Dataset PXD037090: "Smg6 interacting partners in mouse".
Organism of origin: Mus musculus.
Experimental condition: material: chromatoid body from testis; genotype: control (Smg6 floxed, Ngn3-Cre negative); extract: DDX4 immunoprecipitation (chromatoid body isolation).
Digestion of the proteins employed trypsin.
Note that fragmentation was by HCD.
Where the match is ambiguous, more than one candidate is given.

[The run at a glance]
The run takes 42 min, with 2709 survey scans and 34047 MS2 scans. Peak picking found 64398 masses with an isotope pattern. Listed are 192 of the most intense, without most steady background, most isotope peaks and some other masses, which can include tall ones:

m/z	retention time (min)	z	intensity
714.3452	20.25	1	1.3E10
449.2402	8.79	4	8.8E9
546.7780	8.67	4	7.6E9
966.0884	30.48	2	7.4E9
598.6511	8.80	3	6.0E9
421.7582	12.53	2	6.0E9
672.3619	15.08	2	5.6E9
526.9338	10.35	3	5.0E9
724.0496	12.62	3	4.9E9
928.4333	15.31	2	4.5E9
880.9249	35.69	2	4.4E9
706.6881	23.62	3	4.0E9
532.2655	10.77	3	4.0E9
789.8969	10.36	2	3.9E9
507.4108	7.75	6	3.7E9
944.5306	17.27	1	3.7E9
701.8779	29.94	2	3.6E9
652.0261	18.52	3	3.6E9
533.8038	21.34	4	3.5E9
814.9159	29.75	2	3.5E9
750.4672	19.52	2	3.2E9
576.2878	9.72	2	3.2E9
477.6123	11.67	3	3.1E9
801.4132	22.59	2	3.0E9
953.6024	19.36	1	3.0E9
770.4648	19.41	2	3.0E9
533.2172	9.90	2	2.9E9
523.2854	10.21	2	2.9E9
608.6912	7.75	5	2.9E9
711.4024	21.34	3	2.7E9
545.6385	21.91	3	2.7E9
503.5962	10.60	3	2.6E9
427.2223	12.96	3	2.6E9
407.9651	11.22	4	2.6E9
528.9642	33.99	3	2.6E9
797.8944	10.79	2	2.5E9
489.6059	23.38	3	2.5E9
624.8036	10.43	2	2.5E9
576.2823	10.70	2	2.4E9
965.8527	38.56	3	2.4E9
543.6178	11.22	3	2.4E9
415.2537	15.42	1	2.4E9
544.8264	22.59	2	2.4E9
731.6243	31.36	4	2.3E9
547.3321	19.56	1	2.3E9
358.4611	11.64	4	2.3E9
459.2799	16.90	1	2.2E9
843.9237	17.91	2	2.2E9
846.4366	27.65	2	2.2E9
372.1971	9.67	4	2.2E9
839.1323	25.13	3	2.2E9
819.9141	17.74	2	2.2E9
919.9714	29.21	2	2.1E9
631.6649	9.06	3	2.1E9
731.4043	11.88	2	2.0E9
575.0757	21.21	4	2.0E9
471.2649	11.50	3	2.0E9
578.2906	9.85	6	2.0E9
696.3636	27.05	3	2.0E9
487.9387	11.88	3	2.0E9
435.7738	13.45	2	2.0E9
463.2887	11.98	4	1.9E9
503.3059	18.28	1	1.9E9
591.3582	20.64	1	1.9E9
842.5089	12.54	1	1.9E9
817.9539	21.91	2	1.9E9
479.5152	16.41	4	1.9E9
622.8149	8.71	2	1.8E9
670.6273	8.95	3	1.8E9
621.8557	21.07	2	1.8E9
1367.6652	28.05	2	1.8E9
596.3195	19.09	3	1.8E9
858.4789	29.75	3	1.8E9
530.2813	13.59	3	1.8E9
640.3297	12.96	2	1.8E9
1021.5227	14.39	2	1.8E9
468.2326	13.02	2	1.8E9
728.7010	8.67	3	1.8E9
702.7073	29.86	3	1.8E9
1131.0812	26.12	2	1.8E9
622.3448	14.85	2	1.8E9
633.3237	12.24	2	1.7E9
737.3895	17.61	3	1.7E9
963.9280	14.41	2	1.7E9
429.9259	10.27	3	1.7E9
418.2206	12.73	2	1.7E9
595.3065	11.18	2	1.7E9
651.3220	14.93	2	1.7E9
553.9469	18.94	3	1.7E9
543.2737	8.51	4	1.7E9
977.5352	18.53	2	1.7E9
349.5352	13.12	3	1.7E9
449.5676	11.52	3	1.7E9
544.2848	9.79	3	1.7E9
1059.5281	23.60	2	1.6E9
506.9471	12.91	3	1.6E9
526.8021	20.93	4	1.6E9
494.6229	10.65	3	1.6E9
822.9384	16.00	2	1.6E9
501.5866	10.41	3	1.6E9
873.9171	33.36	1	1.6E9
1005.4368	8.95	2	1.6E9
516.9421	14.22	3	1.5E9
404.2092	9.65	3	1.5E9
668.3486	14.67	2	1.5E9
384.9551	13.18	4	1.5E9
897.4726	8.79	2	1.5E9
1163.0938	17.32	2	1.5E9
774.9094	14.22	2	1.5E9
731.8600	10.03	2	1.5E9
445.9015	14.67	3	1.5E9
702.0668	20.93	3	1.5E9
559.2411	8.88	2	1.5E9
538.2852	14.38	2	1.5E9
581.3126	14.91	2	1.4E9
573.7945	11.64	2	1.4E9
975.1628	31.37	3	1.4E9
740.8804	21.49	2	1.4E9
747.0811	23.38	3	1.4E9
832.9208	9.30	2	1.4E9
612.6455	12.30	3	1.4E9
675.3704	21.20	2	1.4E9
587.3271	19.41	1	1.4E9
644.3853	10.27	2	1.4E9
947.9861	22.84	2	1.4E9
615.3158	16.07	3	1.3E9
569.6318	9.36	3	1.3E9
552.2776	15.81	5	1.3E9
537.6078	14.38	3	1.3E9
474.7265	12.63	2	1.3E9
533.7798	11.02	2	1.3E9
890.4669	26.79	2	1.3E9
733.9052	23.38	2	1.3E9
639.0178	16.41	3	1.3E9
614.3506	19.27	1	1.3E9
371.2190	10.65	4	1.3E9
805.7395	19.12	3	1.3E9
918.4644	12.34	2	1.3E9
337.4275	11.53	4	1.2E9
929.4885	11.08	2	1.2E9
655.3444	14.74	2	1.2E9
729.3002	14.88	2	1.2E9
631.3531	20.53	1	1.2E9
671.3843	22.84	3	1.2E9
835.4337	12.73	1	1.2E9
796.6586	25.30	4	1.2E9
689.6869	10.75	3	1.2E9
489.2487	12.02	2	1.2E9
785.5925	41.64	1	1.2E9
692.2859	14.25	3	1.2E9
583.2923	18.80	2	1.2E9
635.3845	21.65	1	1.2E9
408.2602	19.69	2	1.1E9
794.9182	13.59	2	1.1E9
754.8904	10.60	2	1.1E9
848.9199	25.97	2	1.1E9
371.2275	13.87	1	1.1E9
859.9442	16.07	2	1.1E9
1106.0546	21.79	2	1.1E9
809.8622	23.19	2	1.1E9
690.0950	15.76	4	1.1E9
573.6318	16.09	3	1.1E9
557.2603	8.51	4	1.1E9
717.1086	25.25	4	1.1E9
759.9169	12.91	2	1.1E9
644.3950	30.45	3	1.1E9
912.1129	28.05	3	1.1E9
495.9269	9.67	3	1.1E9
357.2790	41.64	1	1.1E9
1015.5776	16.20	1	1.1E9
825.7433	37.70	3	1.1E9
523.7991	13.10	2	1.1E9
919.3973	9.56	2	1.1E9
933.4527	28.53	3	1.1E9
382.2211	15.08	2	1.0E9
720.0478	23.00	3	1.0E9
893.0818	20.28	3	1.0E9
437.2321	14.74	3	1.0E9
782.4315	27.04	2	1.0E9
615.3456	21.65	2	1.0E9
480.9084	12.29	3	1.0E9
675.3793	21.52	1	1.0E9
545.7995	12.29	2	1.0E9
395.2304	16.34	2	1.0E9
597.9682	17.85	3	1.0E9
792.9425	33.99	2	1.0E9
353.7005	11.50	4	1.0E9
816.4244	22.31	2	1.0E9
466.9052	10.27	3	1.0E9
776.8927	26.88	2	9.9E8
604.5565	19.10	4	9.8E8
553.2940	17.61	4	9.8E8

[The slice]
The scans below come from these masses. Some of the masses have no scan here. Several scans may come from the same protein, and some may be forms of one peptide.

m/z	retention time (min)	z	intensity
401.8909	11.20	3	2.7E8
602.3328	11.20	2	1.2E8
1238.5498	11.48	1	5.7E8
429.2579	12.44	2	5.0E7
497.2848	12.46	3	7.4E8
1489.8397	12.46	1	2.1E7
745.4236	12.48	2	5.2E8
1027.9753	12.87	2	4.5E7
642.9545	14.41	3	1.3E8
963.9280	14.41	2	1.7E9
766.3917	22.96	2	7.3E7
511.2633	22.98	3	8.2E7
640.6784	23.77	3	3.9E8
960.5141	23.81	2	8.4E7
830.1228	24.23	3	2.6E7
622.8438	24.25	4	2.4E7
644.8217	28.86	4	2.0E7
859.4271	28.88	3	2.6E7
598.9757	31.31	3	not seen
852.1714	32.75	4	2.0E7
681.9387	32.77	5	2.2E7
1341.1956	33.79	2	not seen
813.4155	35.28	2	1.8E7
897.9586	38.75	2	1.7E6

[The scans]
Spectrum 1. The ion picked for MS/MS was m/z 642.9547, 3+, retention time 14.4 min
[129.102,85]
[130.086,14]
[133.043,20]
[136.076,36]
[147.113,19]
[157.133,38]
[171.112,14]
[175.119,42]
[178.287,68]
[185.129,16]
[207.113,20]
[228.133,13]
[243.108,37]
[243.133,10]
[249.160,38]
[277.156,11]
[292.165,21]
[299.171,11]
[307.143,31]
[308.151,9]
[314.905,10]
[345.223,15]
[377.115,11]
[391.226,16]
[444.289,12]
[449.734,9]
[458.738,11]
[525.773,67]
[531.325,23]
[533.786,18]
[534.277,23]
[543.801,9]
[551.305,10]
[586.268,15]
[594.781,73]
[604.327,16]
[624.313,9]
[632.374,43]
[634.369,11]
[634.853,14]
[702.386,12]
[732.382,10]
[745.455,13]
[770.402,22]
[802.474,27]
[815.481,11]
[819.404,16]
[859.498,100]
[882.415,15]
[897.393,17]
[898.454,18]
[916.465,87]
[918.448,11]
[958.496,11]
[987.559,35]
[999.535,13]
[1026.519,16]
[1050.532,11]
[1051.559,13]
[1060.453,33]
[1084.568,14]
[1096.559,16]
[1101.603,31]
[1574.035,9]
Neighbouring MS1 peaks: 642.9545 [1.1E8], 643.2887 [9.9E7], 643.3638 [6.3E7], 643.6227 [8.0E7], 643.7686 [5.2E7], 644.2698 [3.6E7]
Possible identities:
#1 YLC[Carbamidomethyl]TDC[Carbamidomethyl]PTPSQC[Carbamidomethyl]VVAR, confident
Source protein: Piwi-like protein 1 (Piwil1, Q9JMB7)
Marked peaks:
175.119,y1
345.223,y3
444.289,y4
604.327,y5
732.382,y6
819.404,y7
916.465,y8
458.738,y8^2
882.415,y15^2
277.156,b2
898.454,y8-18
449.734,y8-18^2
1096.559,y10-18
249.160,a2
377.115,internal-C[Carbamidomethyl]TD
133.043,imm. C(cam)
136.076,imm. Y

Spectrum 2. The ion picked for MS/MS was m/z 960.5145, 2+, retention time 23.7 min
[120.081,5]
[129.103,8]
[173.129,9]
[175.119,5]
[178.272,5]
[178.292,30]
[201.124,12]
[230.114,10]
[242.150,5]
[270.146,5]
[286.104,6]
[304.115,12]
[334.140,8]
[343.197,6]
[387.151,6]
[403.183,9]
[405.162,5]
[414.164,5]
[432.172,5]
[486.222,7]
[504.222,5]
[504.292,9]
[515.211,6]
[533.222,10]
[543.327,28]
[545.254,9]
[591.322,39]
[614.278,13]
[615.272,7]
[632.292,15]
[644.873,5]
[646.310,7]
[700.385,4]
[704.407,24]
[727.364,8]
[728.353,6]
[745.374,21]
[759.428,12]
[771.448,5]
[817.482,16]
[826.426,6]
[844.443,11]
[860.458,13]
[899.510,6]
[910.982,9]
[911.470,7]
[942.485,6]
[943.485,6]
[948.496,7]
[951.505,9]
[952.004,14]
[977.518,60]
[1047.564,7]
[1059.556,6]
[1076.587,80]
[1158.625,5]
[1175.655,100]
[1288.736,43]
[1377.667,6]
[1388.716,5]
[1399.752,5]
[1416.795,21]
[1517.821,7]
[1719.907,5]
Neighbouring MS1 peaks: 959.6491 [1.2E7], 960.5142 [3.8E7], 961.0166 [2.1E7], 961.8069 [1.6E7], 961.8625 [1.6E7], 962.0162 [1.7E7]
Possible identities:
#1 VTSDTQIVVC[Carbamidomethyl]LLSSNRK, confident
Source protein: Piwi-like protein 1 (Piwil1, Q9JMB7)
Marked peaks:
504.292,y4
591.322,y5
704.407,y6
817.482,y7
977.518,y8
1076.587,y9
1175.655,y10
1288.736,y11
644.873,y11^2
1416.795,y12
759.428,y13^2
1719.907,y15
860.458,y15^2
910.982,y16^2
201.124,b2
403.183,b4
632.292,b6
745.374,b7
844.443,b8
129.103,y1-18
1059.556,y9-17
1158.625,y10-17
700.385,y12-17^2
270.146,b3-18
486.222,b5-18
614.278,b6-18
615.272,b6-17
727.364,b7-18
728.353,b7-17
826.426,b8-18
173.129,a2
951.505,prec-18^2
952.004,prec-17^2
230.114,internal-TQ
242.150,internal-QI
286.104,internal-TSD-18
304.115,internal-TSD
343.197,internal-TQI
405.162,internal-TSDT
432.172,internal-SDTQ

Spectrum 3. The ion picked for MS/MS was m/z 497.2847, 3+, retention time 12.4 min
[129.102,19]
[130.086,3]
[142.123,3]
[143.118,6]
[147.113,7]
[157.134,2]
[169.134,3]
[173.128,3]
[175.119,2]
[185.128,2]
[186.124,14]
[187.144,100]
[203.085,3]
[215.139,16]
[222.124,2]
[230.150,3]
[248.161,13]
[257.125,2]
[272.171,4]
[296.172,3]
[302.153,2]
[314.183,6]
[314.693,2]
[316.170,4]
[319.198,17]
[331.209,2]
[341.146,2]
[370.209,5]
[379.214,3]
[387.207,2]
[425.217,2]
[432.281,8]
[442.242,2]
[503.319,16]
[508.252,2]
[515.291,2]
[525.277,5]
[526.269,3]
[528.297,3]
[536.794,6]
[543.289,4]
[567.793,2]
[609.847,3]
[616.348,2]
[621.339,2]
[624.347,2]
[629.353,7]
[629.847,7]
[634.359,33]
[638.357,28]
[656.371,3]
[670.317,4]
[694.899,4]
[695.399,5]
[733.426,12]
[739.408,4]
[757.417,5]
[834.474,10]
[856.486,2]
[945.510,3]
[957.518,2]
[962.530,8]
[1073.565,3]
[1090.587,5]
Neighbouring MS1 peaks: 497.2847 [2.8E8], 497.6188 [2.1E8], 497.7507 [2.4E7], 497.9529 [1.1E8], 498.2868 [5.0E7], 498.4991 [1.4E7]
Possible identities:
#1 TLGKQQTVMAIATK, confident
Source protein: Piwi-like protein 1 (Piwil1, Q9JMB7)
Marked peaks:
147.113,y1
248.161,y2
319.198,y3
432.281,y4
503.319,y5
634.359,y6
733.426,y7
834.474,y8
962.530,y9
1090.587,y10
609.847,y11^2
638.357,y12^2
694.899,y13^2
215.139,b2
656.371,b6
757.417,b7
379.214,b7^2
856.486,b8
129.102,y1-18
130.086,y1-17
230.150,y2-18
616.348,y6-18
945.510,y9-17
1073.565,y10-17
536.794,y10-18^2
629.353,y12-18^2
629.847,y12-17^2
739.408,b7-18
370.209,b7-18^2
187.144,a2
157.134,internal-AI-28
185.128,internal-AI
186.124,internal-GK
203.085,internal-MA
257.125,internal-QQ
302.153,internal-VMA
314.183,internal-GKQ
316.170,internal-MAI
387.207,internal-MAIA
442.242,internal-GKQQ
695.399,y13^2 iso1

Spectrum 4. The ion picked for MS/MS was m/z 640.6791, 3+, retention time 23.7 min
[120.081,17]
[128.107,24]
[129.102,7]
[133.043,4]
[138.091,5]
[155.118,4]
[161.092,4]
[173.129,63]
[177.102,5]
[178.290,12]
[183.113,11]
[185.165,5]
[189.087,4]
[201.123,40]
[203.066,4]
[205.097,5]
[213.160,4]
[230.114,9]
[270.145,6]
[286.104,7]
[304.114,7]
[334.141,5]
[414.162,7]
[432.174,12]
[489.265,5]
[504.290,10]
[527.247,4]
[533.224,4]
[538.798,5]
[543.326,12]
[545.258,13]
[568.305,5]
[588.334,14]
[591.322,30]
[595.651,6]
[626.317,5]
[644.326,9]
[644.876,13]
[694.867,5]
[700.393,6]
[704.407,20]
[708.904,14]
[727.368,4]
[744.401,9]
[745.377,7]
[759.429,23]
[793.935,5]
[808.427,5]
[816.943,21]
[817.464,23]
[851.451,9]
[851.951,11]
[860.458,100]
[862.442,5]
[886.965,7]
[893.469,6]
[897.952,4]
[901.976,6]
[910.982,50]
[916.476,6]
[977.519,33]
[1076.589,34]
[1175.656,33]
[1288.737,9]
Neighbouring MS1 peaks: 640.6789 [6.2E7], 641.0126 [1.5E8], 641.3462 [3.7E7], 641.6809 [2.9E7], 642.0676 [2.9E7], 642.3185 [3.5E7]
The same neutral mass as scan 2, at another charge and at about the same time. Shared peaks include scan 2's y8, y9, y10, y11, y11^2, y13^2, y15^2 and y16^2.
Possible identities:
#1 VTSDTQIVVC[Carbamidomethyl]LLSSNRK, confident
Source protein: Piwi-like protein 1 (Piwil1, Q9JMB7)
Marked peaks:
504.290,y4
591.322,y5
704.407,y6
977.519,y8
489.265,y8^2
1076.589,y9
538.798,y9^2
1175.656,y10
588.334,y10^2
1288.737,y11
644.876,y11^2
708.904,y12^2
759.429,y13^2
816.943,y14^2
860.458,y15^2
910.982,y16^2
201.123,b2
745.377,b7
129.102,y1-18
700.393,y12-17^2
808.427,y14-17^2
851.451,y15-18^2
851.951,y15-17^2
901.976,y16-18^2
183.113,b2-18
270.145,b3-18
727.368,b7-18
173.129,a2
161.092,internal-TS-28
185.165,internal-IV-28
189.087,internal-TS
203.066,internal-SD
213.160,internal-IV
230.114,internal-TQ
286.104,internal-TSD-18
304.114,internal-TSD
432.174,internal-SDTQ
133.043,imm. C(cam)

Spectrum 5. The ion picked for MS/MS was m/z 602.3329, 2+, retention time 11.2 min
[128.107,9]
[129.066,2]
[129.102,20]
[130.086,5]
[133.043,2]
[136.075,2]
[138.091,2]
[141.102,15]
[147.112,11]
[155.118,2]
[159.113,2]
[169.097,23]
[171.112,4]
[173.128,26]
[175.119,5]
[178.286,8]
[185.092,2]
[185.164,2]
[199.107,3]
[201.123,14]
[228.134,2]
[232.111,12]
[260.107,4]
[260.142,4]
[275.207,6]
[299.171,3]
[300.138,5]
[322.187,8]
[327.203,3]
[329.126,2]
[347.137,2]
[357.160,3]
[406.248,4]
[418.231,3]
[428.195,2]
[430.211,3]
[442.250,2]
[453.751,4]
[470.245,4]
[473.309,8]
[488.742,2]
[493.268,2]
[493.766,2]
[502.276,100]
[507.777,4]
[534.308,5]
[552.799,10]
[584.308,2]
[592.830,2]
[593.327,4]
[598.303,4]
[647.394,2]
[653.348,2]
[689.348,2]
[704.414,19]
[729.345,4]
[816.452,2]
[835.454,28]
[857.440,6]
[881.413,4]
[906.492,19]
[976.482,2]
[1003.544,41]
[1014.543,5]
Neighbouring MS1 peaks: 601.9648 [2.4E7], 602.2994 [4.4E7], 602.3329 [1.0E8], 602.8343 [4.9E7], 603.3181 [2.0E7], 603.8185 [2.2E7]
Possible identities:
#1 VTPAMGIQMKK, confident
Source protein: Piwi-like protein 1 (Piwil1, Q9JMB7)
Marked peaks:
147.112,y1
275.207,y2
406.248,y3
534.308,y4
647.394,y5
704.414,y6
835.454,y7
418.231,y7^2
906.492,y8
453.751,y8^2
1003.544,y9
502.276,y9^2
552.799,y10^2
201.123,b2
129.102,y1-18
130.086,y1-17
493.766,y9-17^2
173.128,a2
593.327,prec-18^2
141.102,internal-PA-28
169.097,internal-PA
171.112,internal-GI
199.107,internal-TP
232.111,internal-QM-28
260.107,internal-QM
260.142,internal-MK
299.171,internal-GIQ
300.138,internal-PAM
357.160,internal-PAMG
430.211,internal-MGIQ
470.245,internal-PAMGI
598.303,internal-PAMGIQ

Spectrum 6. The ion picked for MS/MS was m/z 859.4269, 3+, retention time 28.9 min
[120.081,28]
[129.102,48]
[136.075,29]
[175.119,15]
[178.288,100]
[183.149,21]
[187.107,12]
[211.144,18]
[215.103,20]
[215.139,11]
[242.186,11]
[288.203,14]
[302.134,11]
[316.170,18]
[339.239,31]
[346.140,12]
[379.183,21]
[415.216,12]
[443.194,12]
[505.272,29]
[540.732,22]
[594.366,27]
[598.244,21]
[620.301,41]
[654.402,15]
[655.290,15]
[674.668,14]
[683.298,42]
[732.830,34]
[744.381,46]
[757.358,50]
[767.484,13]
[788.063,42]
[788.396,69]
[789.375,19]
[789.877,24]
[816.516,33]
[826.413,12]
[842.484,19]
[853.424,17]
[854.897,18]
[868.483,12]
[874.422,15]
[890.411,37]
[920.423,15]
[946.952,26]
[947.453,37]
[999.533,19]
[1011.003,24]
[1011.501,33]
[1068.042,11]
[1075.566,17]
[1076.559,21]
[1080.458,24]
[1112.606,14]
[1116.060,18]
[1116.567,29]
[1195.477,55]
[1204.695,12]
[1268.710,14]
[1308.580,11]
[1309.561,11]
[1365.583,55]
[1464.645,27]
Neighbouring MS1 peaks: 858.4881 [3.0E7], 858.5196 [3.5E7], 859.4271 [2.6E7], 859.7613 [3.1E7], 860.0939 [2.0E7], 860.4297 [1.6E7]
Possible identities:
#1 VDMPLKLAMIVGIDC[Carbamidomethyl]YHDTTAGR, confident
Source protein: Piwi-like protein 1 (Piwil1, Q9JMB7)
Marked peaks:
175.119,y1
505.272,y5
620.301,y6
757.358,y7
379.183,y7^2
920.423,y8
1080.458,y9
540.732,y9^2
1195.477,y10
598.244,y10^2
1308.580,y11
1365.583,y12
683.298,y12^2
1464.645,y13
732.830,y13^2
789.375,y14^2
854.897,y15^2
890.411,y16^2
946.952,y17^2
1011.003,y18^2
1116.060,y20^2
744.381,y20^3
788.063,y21^3
215.103,b2
346.140,b3
443.194,b4
868.483,b8
999.533,b9
1112.606,b10
1268.710,b12
187.107,a2
853.424,prec-18^3
183.149,internal-PL-28
211.144,internal-PL
242.186,internal-LK
316.170,internal-LAM
339.239,internal-PLK
654.402,internal-PLKLAM
136.075,imm. Y
788.396,y21^3 iso1
789.877,y14^2 iso1
947.453,y17^2 iso1
1011.501,y18^2 iso1
1116.567,y20^2 iso1

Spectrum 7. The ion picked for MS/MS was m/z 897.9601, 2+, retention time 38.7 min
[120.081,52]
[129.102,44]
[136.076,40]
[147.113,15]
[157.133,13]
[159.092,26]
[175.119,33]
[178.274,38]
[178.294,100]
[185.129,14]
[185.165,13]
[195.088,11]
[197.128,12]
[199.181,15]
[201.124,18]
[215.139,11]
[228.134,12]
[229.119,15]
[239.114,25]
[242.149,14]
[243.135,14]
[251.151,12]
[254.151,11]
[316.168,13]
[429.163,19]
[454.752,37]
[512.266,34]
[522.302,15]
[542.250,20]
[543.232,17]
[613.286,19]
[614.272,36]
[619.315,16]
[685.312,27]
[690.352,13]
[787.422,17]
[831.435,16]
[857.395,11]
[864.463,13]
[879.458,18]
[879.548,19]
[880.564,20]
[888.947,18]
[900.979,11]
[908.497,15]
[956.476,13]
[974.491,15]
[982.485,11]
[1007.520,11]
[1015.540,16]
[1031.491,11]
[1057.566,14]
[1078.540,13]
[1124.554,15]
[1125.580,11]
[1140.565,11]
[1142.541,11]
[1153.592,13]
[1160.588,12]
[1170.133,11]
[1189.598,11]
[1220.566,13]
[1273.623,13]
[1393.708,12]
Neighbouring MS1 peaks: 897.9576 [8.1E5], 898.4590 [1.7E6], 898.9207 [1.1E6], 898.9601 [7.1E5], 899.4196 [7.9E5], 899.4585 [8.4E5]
Possible identities:
#1 AIMIEVDDRTEAYLR, fairly confident
Source protein: Piwi-like protein 1 (Piwil1, Q9JMB7)
Marked peaks:
175.119,y1
522.302,y4
908.497,y7
454.752,y7^2
512.266,y8^2
619.315,y10^2
185.129,b2
316.168,b3
1273.623,b11
157.133,a2
888.947,prec-18^2
136.076,imm. Y

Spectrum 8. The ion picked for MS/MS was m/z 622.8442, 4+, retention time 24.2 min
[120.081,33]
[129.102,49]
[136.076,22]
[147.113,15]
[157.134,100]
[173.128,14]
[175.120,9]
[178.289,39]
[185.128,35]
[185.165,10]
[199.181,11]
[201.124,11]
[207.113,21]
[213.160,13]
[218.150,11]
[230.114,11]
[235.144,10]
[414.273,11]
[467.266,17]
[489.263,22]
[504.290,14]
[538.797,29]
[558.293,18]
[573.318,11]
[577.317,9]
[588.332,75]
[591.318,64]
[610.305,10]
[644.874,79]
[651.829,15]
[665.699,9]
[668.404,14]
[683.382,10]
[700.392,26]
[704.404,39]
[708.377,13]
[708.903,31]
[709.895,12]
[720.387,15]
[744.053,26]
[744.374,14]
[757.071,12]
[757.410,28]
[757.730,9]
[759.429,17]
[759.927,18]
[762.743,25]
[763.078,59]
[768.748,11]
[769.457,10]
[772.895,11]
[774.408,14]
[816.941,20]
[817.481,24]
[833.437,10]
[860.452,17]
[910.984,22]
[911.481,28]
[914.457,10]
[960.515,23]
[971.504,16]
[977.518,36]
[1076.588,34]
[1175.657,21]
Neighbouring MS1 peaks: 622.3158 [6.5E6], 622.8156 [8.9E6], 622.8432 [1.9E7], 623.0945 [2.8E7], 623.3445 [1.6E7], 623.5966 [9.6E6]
Compared with scan 4, this peptide measures about 568.33 Da heavier. Recurring here: that scan's y10, y10^2, y11^2, y12^2, y13^2, y14^2, y15^2 and y16^2. Moved by the same mass: scan 4's b2 to 769.457 (b7 here).
Possible identities:
#1 ALQQKVTSDTQIVVC[Carbamidomethyl]LLSSNRK, confident
Source protein: Piwi-like protein 1 (Piwil1, Q9JMB7)
Marked peaks:
147.113,y1
504.290,y4
591.318,y5
704.404,y6
817.481,y7
977.518,y8
489.263,y8^2
1076.588,y9
538.797,y9^2
1175.657,y10
588.332,y10^2
644.874,y11^2
708.903,y12^2
759.429,y13^2
816.941,y14^2
860.452,y15^2
910.984,y16^2
960.515,y17^2
683.382,y18^3
768.748,y20^3
185.128,b2
668.404,b6
769.457,b7
129.102,y1-18
700.392,y12-17^2
157.134,a2
173.128,internal-VT-28
185.165,internal-IV-28
201.124,internal-VT
213.160,internal-IV
230.114,internal-TQ
759.927,y13^2 iso1
911.481,y16^2 iso1

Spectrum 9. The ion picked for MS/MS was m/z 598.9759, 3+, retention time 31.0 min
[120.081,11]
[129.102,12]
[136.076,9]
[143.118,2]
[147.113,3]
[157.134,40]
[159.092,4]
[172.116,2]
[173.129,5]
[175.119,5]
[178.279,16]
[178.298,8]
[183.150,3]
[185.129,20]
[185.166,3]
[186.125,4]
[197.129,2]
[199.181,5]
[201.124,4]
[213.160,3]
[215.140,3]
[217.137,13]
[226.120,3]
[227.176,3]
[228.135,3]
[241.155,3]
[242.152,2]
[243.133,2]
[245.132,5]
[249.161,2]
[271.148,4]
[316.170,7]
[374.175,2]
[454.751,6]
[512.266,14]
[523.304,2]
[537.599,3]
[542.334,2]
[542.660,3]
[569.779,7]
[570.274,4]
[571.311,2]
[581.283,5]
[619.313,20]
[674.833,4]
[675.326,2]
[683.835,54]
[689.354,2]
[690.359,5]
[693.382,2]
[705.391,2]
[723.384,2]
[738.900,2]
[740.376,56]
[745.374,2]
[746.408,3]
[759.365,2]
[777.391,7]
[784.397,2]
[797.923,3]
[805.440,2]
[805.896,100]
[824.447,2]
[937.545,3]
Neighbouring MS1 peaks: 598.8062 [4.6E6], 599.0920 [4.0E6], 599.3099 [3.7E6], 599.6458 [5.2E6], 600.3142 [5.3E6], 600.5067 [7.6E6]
Same neutral mass as scan 7, in a different charge state, but 8 min earlier. Shared peaks include scan 7's b2, b3, y1, y7^2, y8^2 and y10^2.
Possible identities:
#1 AIMIEVDDRTEAYLR, confident
Source protein: Piwi-like protein 1 (Piwil1, Q9JMB7)
Marked peaks:
175.119,y1
454.751,y7^2
512.266,y8^2
569.779,y9^2
619.313,y10^2
683.835,y11^2
740.376,y12^2
805.896,y13^2
537.599,y13^3
185.129,b2
316.170,b3
674.833,y11-18^2
675.326,y11-17^2
157.134,a2
215.140,internal-IE-28
217.137,internal-IM-28
243.133,internal-IE
245.132,internal-IM
374.175,internal-MIE
136.076,imm. Y

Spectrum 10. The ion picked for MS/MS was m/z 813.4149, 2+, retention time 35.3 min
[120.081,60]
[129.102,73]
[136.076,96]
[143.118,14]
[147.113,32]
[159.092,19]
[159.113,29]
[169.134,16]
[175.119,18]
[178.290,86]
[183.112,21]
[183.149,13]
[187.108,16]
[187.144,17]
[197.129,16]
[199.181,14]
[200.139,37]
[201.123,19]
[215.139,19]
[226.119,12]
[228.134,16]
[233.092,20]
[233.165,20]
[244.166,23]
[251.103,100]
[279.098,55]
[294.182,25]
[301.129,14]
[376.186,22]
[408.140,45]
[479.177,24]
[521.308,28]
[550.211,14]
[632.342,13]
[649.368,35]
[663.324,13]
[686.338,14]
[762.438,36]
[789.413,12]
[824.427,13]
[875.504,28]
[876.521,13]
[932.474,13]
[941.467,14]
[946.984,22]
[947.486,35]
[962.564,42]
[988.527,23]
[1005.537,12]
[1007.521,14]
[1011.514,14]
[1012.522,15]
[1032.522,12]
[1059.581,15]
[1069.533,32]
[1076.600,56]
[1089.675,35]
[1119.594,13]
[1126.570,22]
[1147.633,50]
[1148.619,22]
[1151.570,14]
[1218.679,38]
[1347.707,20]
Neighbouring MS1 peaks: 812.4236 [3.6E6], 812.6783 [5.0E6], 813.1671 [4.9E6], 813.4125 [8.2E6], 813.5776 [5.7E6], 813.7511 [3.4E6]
Possible identities:
#1 N[Deamidated]YEAANSLIQNLFK, fairly confident
Source protein: Piwi-like protein 1 (Piwil1, Q9JMB7)
Marked peaks:
147.113,y1
294.182,y2
521.308,y4
649.368,y5
762.438,y6
962.564,y8
1076.600,y9
1147.633,y10
1218.679,y11
1347.707,y12
279.098,b2
408.140,b3
479.177,b4
550.211,b5
129.102,y1-18
632.342,y5-17
1059.581,y9-17
251.103,a2
183.112,internal-SL-18
200.139,internal-NL-28
201.123,internal-SL
228.134,internal-NL
120.081,imm. F
136.076,imm. Y

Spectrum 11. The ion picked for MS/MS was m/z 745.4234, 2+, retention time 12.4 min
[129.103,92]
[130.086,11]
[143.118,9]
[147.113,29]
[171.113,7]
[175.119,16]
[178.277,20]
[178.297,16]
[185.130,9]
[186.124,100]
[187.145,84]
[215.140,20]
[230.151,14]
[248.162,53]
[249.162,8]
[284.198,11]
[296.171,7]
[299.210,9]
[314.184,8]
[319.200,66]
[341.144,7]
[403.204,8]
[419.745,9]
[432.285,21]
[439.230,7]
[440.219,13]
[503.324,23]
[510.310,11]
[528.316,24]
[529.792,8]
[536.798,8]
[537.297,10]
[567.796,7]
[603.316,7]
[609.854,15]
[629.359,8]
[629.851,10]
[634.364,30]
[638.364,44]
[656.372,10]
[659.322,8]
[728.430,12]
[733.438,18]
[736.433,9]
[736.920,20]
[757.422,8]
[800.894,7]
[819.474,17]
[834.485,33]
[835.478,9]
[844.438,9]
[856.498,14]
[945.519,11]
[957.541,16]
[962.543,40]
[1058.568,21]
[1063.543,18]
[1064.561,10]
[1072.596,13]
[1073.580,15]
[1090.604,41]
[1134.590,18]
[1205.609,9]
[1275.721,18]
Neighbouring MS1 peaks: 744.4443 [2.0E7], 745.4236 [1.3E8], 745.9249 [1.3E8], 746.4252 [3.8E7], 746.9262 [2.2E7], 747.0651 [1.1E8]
The same neutral mass as scan 3, in a different charge state and at about the same time. The peaks in common include scan 3's y5, y6, y7, y8, y9, y10, y11^2 and y12^2.
Possible identities:
#1 TLGKQQTVMAIATK, confident
Source protein: Piwi-like protein 1 (Piwil1, Q9JMB7)
Marked peaks:
147.113,y1
248.162,y2
319.200,y3
432.285,y4
503.324,y5
634.364,y6
733.438,y7
834.485,y8
962.543,y9
1090.604,y10
609.854,y11^2
1275.721,y12
638.364,y12^2
215.140,b2
528.316,b5
656.372,b6
757.422,b7
856.498,b8
1058.568,b10
529.792,b10^2
129.103,y1-18
130.086,y1-17
230.151,y2-18
945.519,y9-17
1072.596,y10-18
1073.580,y10-17
536.798,y10-18^2
537.297,y10-17^2
629.359,y12-18^2
629.851,y12-17^2
510.310,b5-18
419.745,b8-18^2
187.145,a2
736.433,prec-18^2
736.920,prec-17^2
185.130,internal-AI
186.124,internal-GK
299.210,internal-LGK
314.184,internal-GKQ
403.204,internal-TVMA
Looks chimeric with: GILAADESTGSIAKR/2 at m/z 744.90, with b2 171.113, y1 175.119, b3 284.198, y8 819.474, y10 1063.543, y11 1134.590

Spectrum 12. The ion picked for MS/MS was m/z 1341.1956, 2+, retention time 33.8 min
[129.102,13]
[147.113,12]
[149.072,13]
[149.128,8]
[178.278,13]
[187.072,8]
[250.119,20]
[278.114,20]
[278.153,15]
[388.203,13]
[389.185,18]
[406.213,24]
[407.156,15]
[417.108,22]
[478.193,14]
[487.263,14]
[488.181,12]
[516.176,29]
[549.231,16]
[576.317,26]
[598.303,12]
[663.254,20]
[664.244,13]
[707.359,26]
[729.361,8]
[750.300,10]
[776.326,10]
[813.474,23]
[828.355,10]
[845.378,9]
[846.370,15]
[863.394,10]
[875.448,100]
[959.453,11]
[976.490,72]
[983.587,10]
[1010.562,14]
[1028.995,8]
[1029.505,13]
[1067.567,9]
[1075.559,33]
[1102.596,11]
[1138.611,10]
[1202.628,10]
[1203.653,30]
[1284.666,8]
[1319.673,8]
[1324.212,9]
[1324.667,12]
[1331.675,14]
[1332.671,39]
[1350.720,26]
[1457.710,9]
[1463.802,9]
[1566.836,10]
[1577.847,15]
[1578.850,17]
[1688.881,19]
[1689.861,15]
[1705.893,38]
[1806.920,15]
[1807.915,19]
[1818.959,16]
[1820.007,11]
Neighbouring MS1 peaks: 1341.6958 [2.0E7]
Possible identities:
#1 NYEAANSLIQNLFKVTPAMGIQMK, confident
Source protein: Piwi-like protein 1 (Piwil1, Q9JMB7)
Marked peaks:
147.113,y1
278.153,y2
406.213,y3
576.317,y5
707.359,y6
875.448,y8
1075.559,y10
1203.653,y11
1350.720,y12
1463.802,y13
1577.847,y14
1102.596,y20^2
278.114,b2
407.156,b3
478.193,b4
549.231,b5
750.300,b7
863.394,b8
976.490,b9
1331.675,b12
1705.893,b15
1806.920,b16
1138.611,b21^2
1202.628,b22^2
129.102,y1-18
388.203,y3-18
389.185,y3-17
845.378,b8-18
846.370,b8-17
959.453,b9-17
1688.881,b15-17
250.119,a2
1332.671,prec-17^2
598.303,internal-PAMGIQ
1578.850,y14 iso1
1807.915,b16 iso1

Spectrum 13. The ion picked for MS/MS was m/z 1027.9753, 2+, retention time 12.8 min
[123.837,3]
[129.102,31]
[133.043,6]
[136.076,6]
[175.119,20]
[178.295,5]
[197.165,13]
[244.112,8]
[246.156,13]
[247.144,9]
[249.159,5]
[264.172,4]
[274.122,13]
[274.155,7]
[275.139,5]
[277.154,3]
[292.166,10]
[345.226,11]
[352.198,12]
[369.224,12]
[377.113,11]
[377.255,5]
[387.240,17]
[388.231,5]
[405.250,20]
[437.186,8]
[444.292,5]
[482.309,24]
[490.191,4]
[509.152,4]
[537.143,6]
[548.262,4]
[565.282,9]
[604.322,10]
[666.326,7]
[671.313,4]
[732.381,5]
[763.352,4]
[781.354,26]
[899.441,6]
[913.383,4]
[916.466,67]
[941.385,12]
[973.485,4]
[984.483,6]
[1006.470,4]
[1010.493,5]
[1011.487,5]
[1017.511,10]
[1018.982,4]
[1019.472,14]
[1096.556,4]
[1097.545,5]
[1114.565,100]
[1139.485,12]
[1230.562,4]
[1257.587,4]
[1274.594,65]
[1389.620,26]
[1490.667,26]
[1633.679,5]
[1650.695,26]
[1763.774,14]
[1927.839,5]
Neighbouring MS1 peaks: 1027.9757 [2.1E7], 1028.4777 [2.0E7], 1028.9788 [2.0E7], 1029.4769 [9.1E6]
Relative to scan 1, the neutral mass is about 128.09 Da heavier. The peaks in common include scan 1's y1, y3, y4, y5, y6 and y8. Shifted by that mass: scan 1's b2 to 405.250 (b3 here).
Possible identities:
#1 KYLC[Carbamidomethyl]TDC[Carbamidomethyl]PTPSQC[Carbamidomethyl]VVAR, confident
Source protein: Piwi-like protein 1 (Piwil1, Q9JMB7)
Marked peaks:
175.119,y1
246.156,y2
345.226,y3
444.292,y4
604.322,y5
732.381,y6
916.466,y8
1017.511,y9
1114.565,y10
1274.594,y11
1389.620,y12
1490.667,y13
1650.695,y14
1763.774,y15
292.166,b2
405.250,b3
565.282,b4
666.326,b5
781.354,b6
941.385,b7
1139.485,b9
899.441,y8-17
1096.556,y10-18
1097.545,y10-17
1633.679,y14-17
274.155,b2-18
275.139,b2-17
387.240,b3-18
264.172,a2
377.255,a3
913.383,a7
249.159,internal-YL-28
274.122,internal-LC[Carbamidomethyl]
277.154,internal-YL
377.113,internal-C[Carbamidomethyl]TD
437.186,internal-YLC[Carbamidomethyl]
537.143,internal-C[Carbamidomethyl]TDC[Carbamidomethyl]
671.313,internal-PSQC[Carbamidomethyl]VV
133.043,imm. C(cam)
136.076,imm. Y

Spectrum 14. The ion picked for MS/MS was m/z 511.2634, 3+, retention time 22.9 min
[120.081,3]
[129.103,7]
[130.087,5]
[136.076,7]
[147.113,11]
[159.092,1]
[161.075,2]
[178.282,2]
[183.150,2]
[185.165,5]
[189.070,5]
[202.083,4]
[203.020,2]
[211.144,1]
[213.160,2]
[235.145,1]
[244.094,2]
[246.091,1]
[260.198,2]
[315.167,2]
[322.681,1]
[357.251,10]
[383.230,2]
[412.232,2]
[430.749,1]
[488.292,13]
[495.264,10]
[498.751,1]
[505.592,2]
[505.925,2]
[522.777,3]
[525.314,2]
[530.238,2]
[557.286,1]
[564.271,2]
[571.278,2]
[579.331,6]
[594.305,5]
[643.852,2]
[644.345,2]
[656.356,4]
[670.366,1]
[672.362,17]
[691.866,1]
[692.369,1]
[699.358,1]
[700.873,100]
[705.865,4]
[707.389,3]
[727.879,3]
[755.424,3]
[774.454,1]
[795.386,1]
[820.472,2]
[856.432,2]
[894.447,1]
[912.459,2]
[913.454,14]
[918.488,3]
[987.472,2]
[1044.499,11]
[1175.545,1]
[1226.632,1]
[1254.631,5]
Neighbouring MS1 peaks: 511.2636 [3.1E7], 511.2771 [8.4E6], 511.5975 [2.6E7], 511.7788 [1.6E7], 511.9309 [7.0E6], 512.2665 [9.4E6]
Possible identities:
#1 MGGELWRVDMPLK, confident
Source protein: Piwi-like protein 1 (Piwil1, Q9JMB7)
Marked peaks:
147.113,y1
260.198,y2
357.251,y3
488.292,y4
579.331,y9^2
643.852,y10^2
672.362,y11^2
700.873,y12^2
189.070,b2
246.091,b3
1044.499,b9
1175.545,b10
129.103,y1-18
130.087,y1-17
691.866,y12-18^2
161.075,a2
505.592,prec-17^3
183.150,internal-PL-28
211.144,internal-PL
244.094,internal-GGE
557.286,internal-WRVD
159.092,imm. W
505.925,prec-17^3 iso1
692.369,y12-18^2 iso1
Looks chimeric with: IVGSTHFPVSVYVMLHQK/4 at m/z 511.28, with b2 213.160, y3 412.232, y4 525.314, y5 656.356, y6 755.424, y7 918.488

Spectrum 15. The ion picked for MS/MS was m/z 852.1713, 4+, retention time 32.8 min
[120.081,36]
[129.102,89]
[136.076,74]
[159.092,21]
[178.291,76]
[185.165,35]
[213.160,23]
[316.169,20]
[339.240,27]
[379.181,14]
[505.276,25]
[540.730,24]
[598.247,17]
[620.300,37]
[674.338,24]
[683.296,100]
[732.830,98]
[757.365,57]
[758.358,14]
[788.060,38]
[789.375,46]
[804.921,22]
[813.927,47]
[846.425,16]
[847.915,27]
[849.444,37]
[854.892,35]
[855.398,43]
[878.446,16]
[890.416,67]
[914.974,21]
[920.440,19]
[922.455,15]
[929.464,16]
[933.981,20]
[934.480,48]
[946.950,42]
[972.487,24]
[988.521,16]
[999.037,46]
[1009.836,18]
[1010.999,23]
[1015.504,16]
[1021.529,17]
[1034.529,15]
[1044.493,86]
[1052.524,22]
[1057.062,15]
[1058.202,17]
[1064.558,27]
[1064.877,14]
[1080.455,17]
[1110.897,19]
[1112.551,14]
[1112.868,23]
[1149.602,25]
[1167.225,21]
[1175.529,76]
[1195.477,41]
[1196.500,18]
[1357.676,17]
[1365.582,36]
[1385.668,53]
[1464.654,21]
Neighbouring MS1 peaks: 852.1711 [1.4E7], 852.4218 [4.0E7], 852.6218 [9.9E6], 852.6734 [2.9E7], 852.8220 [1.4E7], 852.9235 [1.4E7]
Against scan 6, the neutral mass is about 829.40 Da heavier. The peaks in common include scan 6's y13, y13^2, y14^2, y15^2, y16^2, y17^2, y18^2 and y21^3. Shifted by that mass: scan 6's b2 to 1044.493 (b9 here), b3 to 1175.529 (b10 here).
Possible identities:
#1 MGGELWRVDMPLKLAMIVGIDC[Carbamidomethyl]YHDTTAGR, confident
Source protein: Piwi-like protein 1 (Piwil1, Q9JMB7)
Marked peaks:
505.276,y5
620.300,y6
757.365,y7
379.181,y7^2
1080.455,y9
540.730,y9^2
1195.477,y10
598.247,y10^2
1365.582,y12
683.296,y12^2
1464.654,y13
732.830,y13^2
789.375,y14^2
854.892,y15^2
890.416,y16^2
946.950,y17^2
1010.999,y18^2
674.338,y18^3
788.060,y21^3
929.464,b8
1044.493,b9
1175.529,b10
1385.668,b12
813.927,b14^2
849.444,b15^2
914.974,b16^2
1357.676,y24-18^2
804.921,b14-18^2
847.915,prec-17^4
185.165,internal-IV-28
213.160,internal-IV
316.169,internal-LAM
339.240,internal-PLK
136.076,imm. Y
159.092,imm. W
855.398,y15^2 iso1

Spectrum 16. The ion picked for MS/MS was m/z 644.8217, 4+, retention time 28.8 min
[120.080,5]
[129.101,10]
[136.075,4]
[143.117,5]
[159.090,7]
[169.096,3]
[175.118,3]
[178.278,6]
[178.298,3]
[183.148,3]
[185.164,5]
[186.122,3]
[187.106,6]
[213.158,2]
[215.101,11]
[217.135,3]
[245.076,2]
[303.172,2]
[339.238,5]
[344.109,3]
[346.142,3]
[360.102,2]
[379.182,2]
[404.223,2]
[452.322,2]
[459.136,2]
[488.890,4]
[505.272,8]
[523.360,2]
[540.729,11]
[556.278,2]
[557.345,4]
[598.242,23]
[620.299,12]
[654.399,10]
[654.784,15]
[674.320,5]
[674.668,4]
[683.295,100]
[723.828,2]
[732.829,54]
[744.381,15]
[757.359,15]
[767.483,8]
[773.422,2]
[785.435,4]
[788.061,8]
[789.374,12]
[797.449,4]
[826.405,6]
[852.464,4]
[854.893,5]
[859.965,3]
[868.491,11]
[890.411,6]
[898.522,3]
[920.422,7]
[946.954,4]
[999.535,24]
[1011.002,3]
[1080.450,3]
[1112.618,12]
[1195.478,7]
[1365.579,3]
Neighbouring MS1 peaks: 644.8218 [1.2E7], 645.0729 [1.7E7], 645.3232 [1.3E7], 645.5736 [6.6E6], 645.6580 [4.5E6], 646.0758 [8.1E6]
Same neutral mass as scan 6, in a different charge state and at about the same time. The peaks in common include that scan's y13^2, y14^2, y15^2, y16^2, y17^2, y18^2, y20^3 and y21^3.
Possible identities:
#1 VDMPLKLAMIVGIDC[Carbamidomethyl]YHDTTAGR, confident
Source protein: Piwi-like protein 1 (Piwil1, Q9JMB7)
Marked peaks:
175.118,y1
404.223,y4
505.272,y5
620.299,y6
757.359,y7
379.182,y7^2
920.422,y8
1080.450,y9
540.729,y9^2
1195.478,y10
598.242,y10^2
654.784,y11^2
1365.579,y12
683.295,y12^2
732.829,y13^2
488.890,y13^3
789.374,y14^2
854.893,y15^2
890.411,y16^2
946.954,y17^2
1011.002,y18^2
744.381,y20^3
788.061,y21^3
826.405,y22^3
215.101,b2
346.142,b3
556.278,b5
797.449,b7
868.491,b8
999.535,b9
1112.618,b10
723.828,y13-18^2
187.106,a2
185.164,internal-IV-28
213.158,internal-IV
339.238,internal-PLK
452.322,internal-PLKL
523.360,internal-PLKLA
654.399,internal-PLKLAM
136.075,imm. Y

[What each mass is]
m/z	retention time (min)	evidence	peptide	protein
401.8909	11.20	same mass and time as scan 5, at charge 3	VTPAMGIQMKK	Piwil1
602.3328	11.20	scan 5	VTPAMGIQMKK	Piwil1
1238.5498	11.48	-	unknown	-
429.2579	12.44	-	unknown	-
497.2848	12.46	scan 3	TLGKQQTVMAIATK	Piwil1
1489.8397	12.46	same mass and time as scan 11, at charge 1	TLGKQQTVMAIATK	Piwil1
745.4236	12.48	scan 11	TLGKQQTVMAIATK	Piwil1
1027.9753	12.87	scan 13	KYLC[Carbamidomethyl]TDC[Carbamidomethyl]PTPSQC[Carbamidomethyl]VVAR	Piwil1
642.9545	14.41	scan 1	YLC[Carbamidomethyl]TDC[Carbamidomethyl]PTPSQC[Carbamidomethyl]VVAR	Piwil1
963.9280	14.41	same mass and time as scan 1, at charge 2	YLC[Carbamidomethyl]TDC[Carbamidomethyl]PTPSQC[Carbamidomethyl]VVAR	Piwil1
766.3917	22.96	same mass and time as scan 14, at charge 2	MGGELWRVDMPLK	Piwil1
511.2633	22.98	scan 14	MGGELWRVDMPLK	Piwil1
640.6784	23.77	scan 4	VTSDTQIVVC[Carbamidomethyl]LLSSNRK	Piwil1
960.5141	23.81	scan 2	VTSDTQIVVC[Carbamidomethyl]LLSSNRK	Piwil1
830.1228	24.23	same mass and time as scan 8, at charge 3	ALQQKVTSDTQIVVC[Carbamidomethyl]LLSSNRK	Piwil1
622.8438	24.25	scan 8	ALQQKVTSDTQIVVC[Carbamidomethyl]LLSSNRK	Piwil1
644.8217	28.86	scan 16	VDMPLKLAMIVGIDC[Carbamidomethyl]YHDTTAGR	Piwil1
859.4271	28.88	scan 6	VDMPLKLAMIVGIDC[Carbamidomethyl]YHDTTAGR	Piwil1
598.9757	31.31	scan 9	AIMIEVDDRTEAYLR	Piwil1
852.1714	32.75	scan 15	MGGELWRVDMPLKLAMIVGIDC[Carbamidomethyl]YHDTTAGR	Piwil1
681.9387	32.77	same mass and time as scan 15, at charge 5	MGGELWRVDMPLKLAMIVGIDC[Carbamidomethyl]YHDTTAGR	Piwil1
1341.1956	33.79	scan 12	NYEAANSLIQNLFKVTPAMGIQMK	Piwil1
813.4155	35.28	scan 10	N[Deamidated]YEAANSLIQNLFK	Piwil1
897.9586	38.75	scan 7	AIMIEVDDRTEAYLR	Piwil1

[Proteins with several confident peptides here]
- Scans 1, 2, 3, 4, 5, 6, 7, 8, 9, 10, 11, 12, 13, 14, 15 and 16: 12 peptides of Piwi-like protein 1 (Piwil1, Q9JMB7). These scans cover residues 505-566, 574-604 and 613-642 of its 862 residues.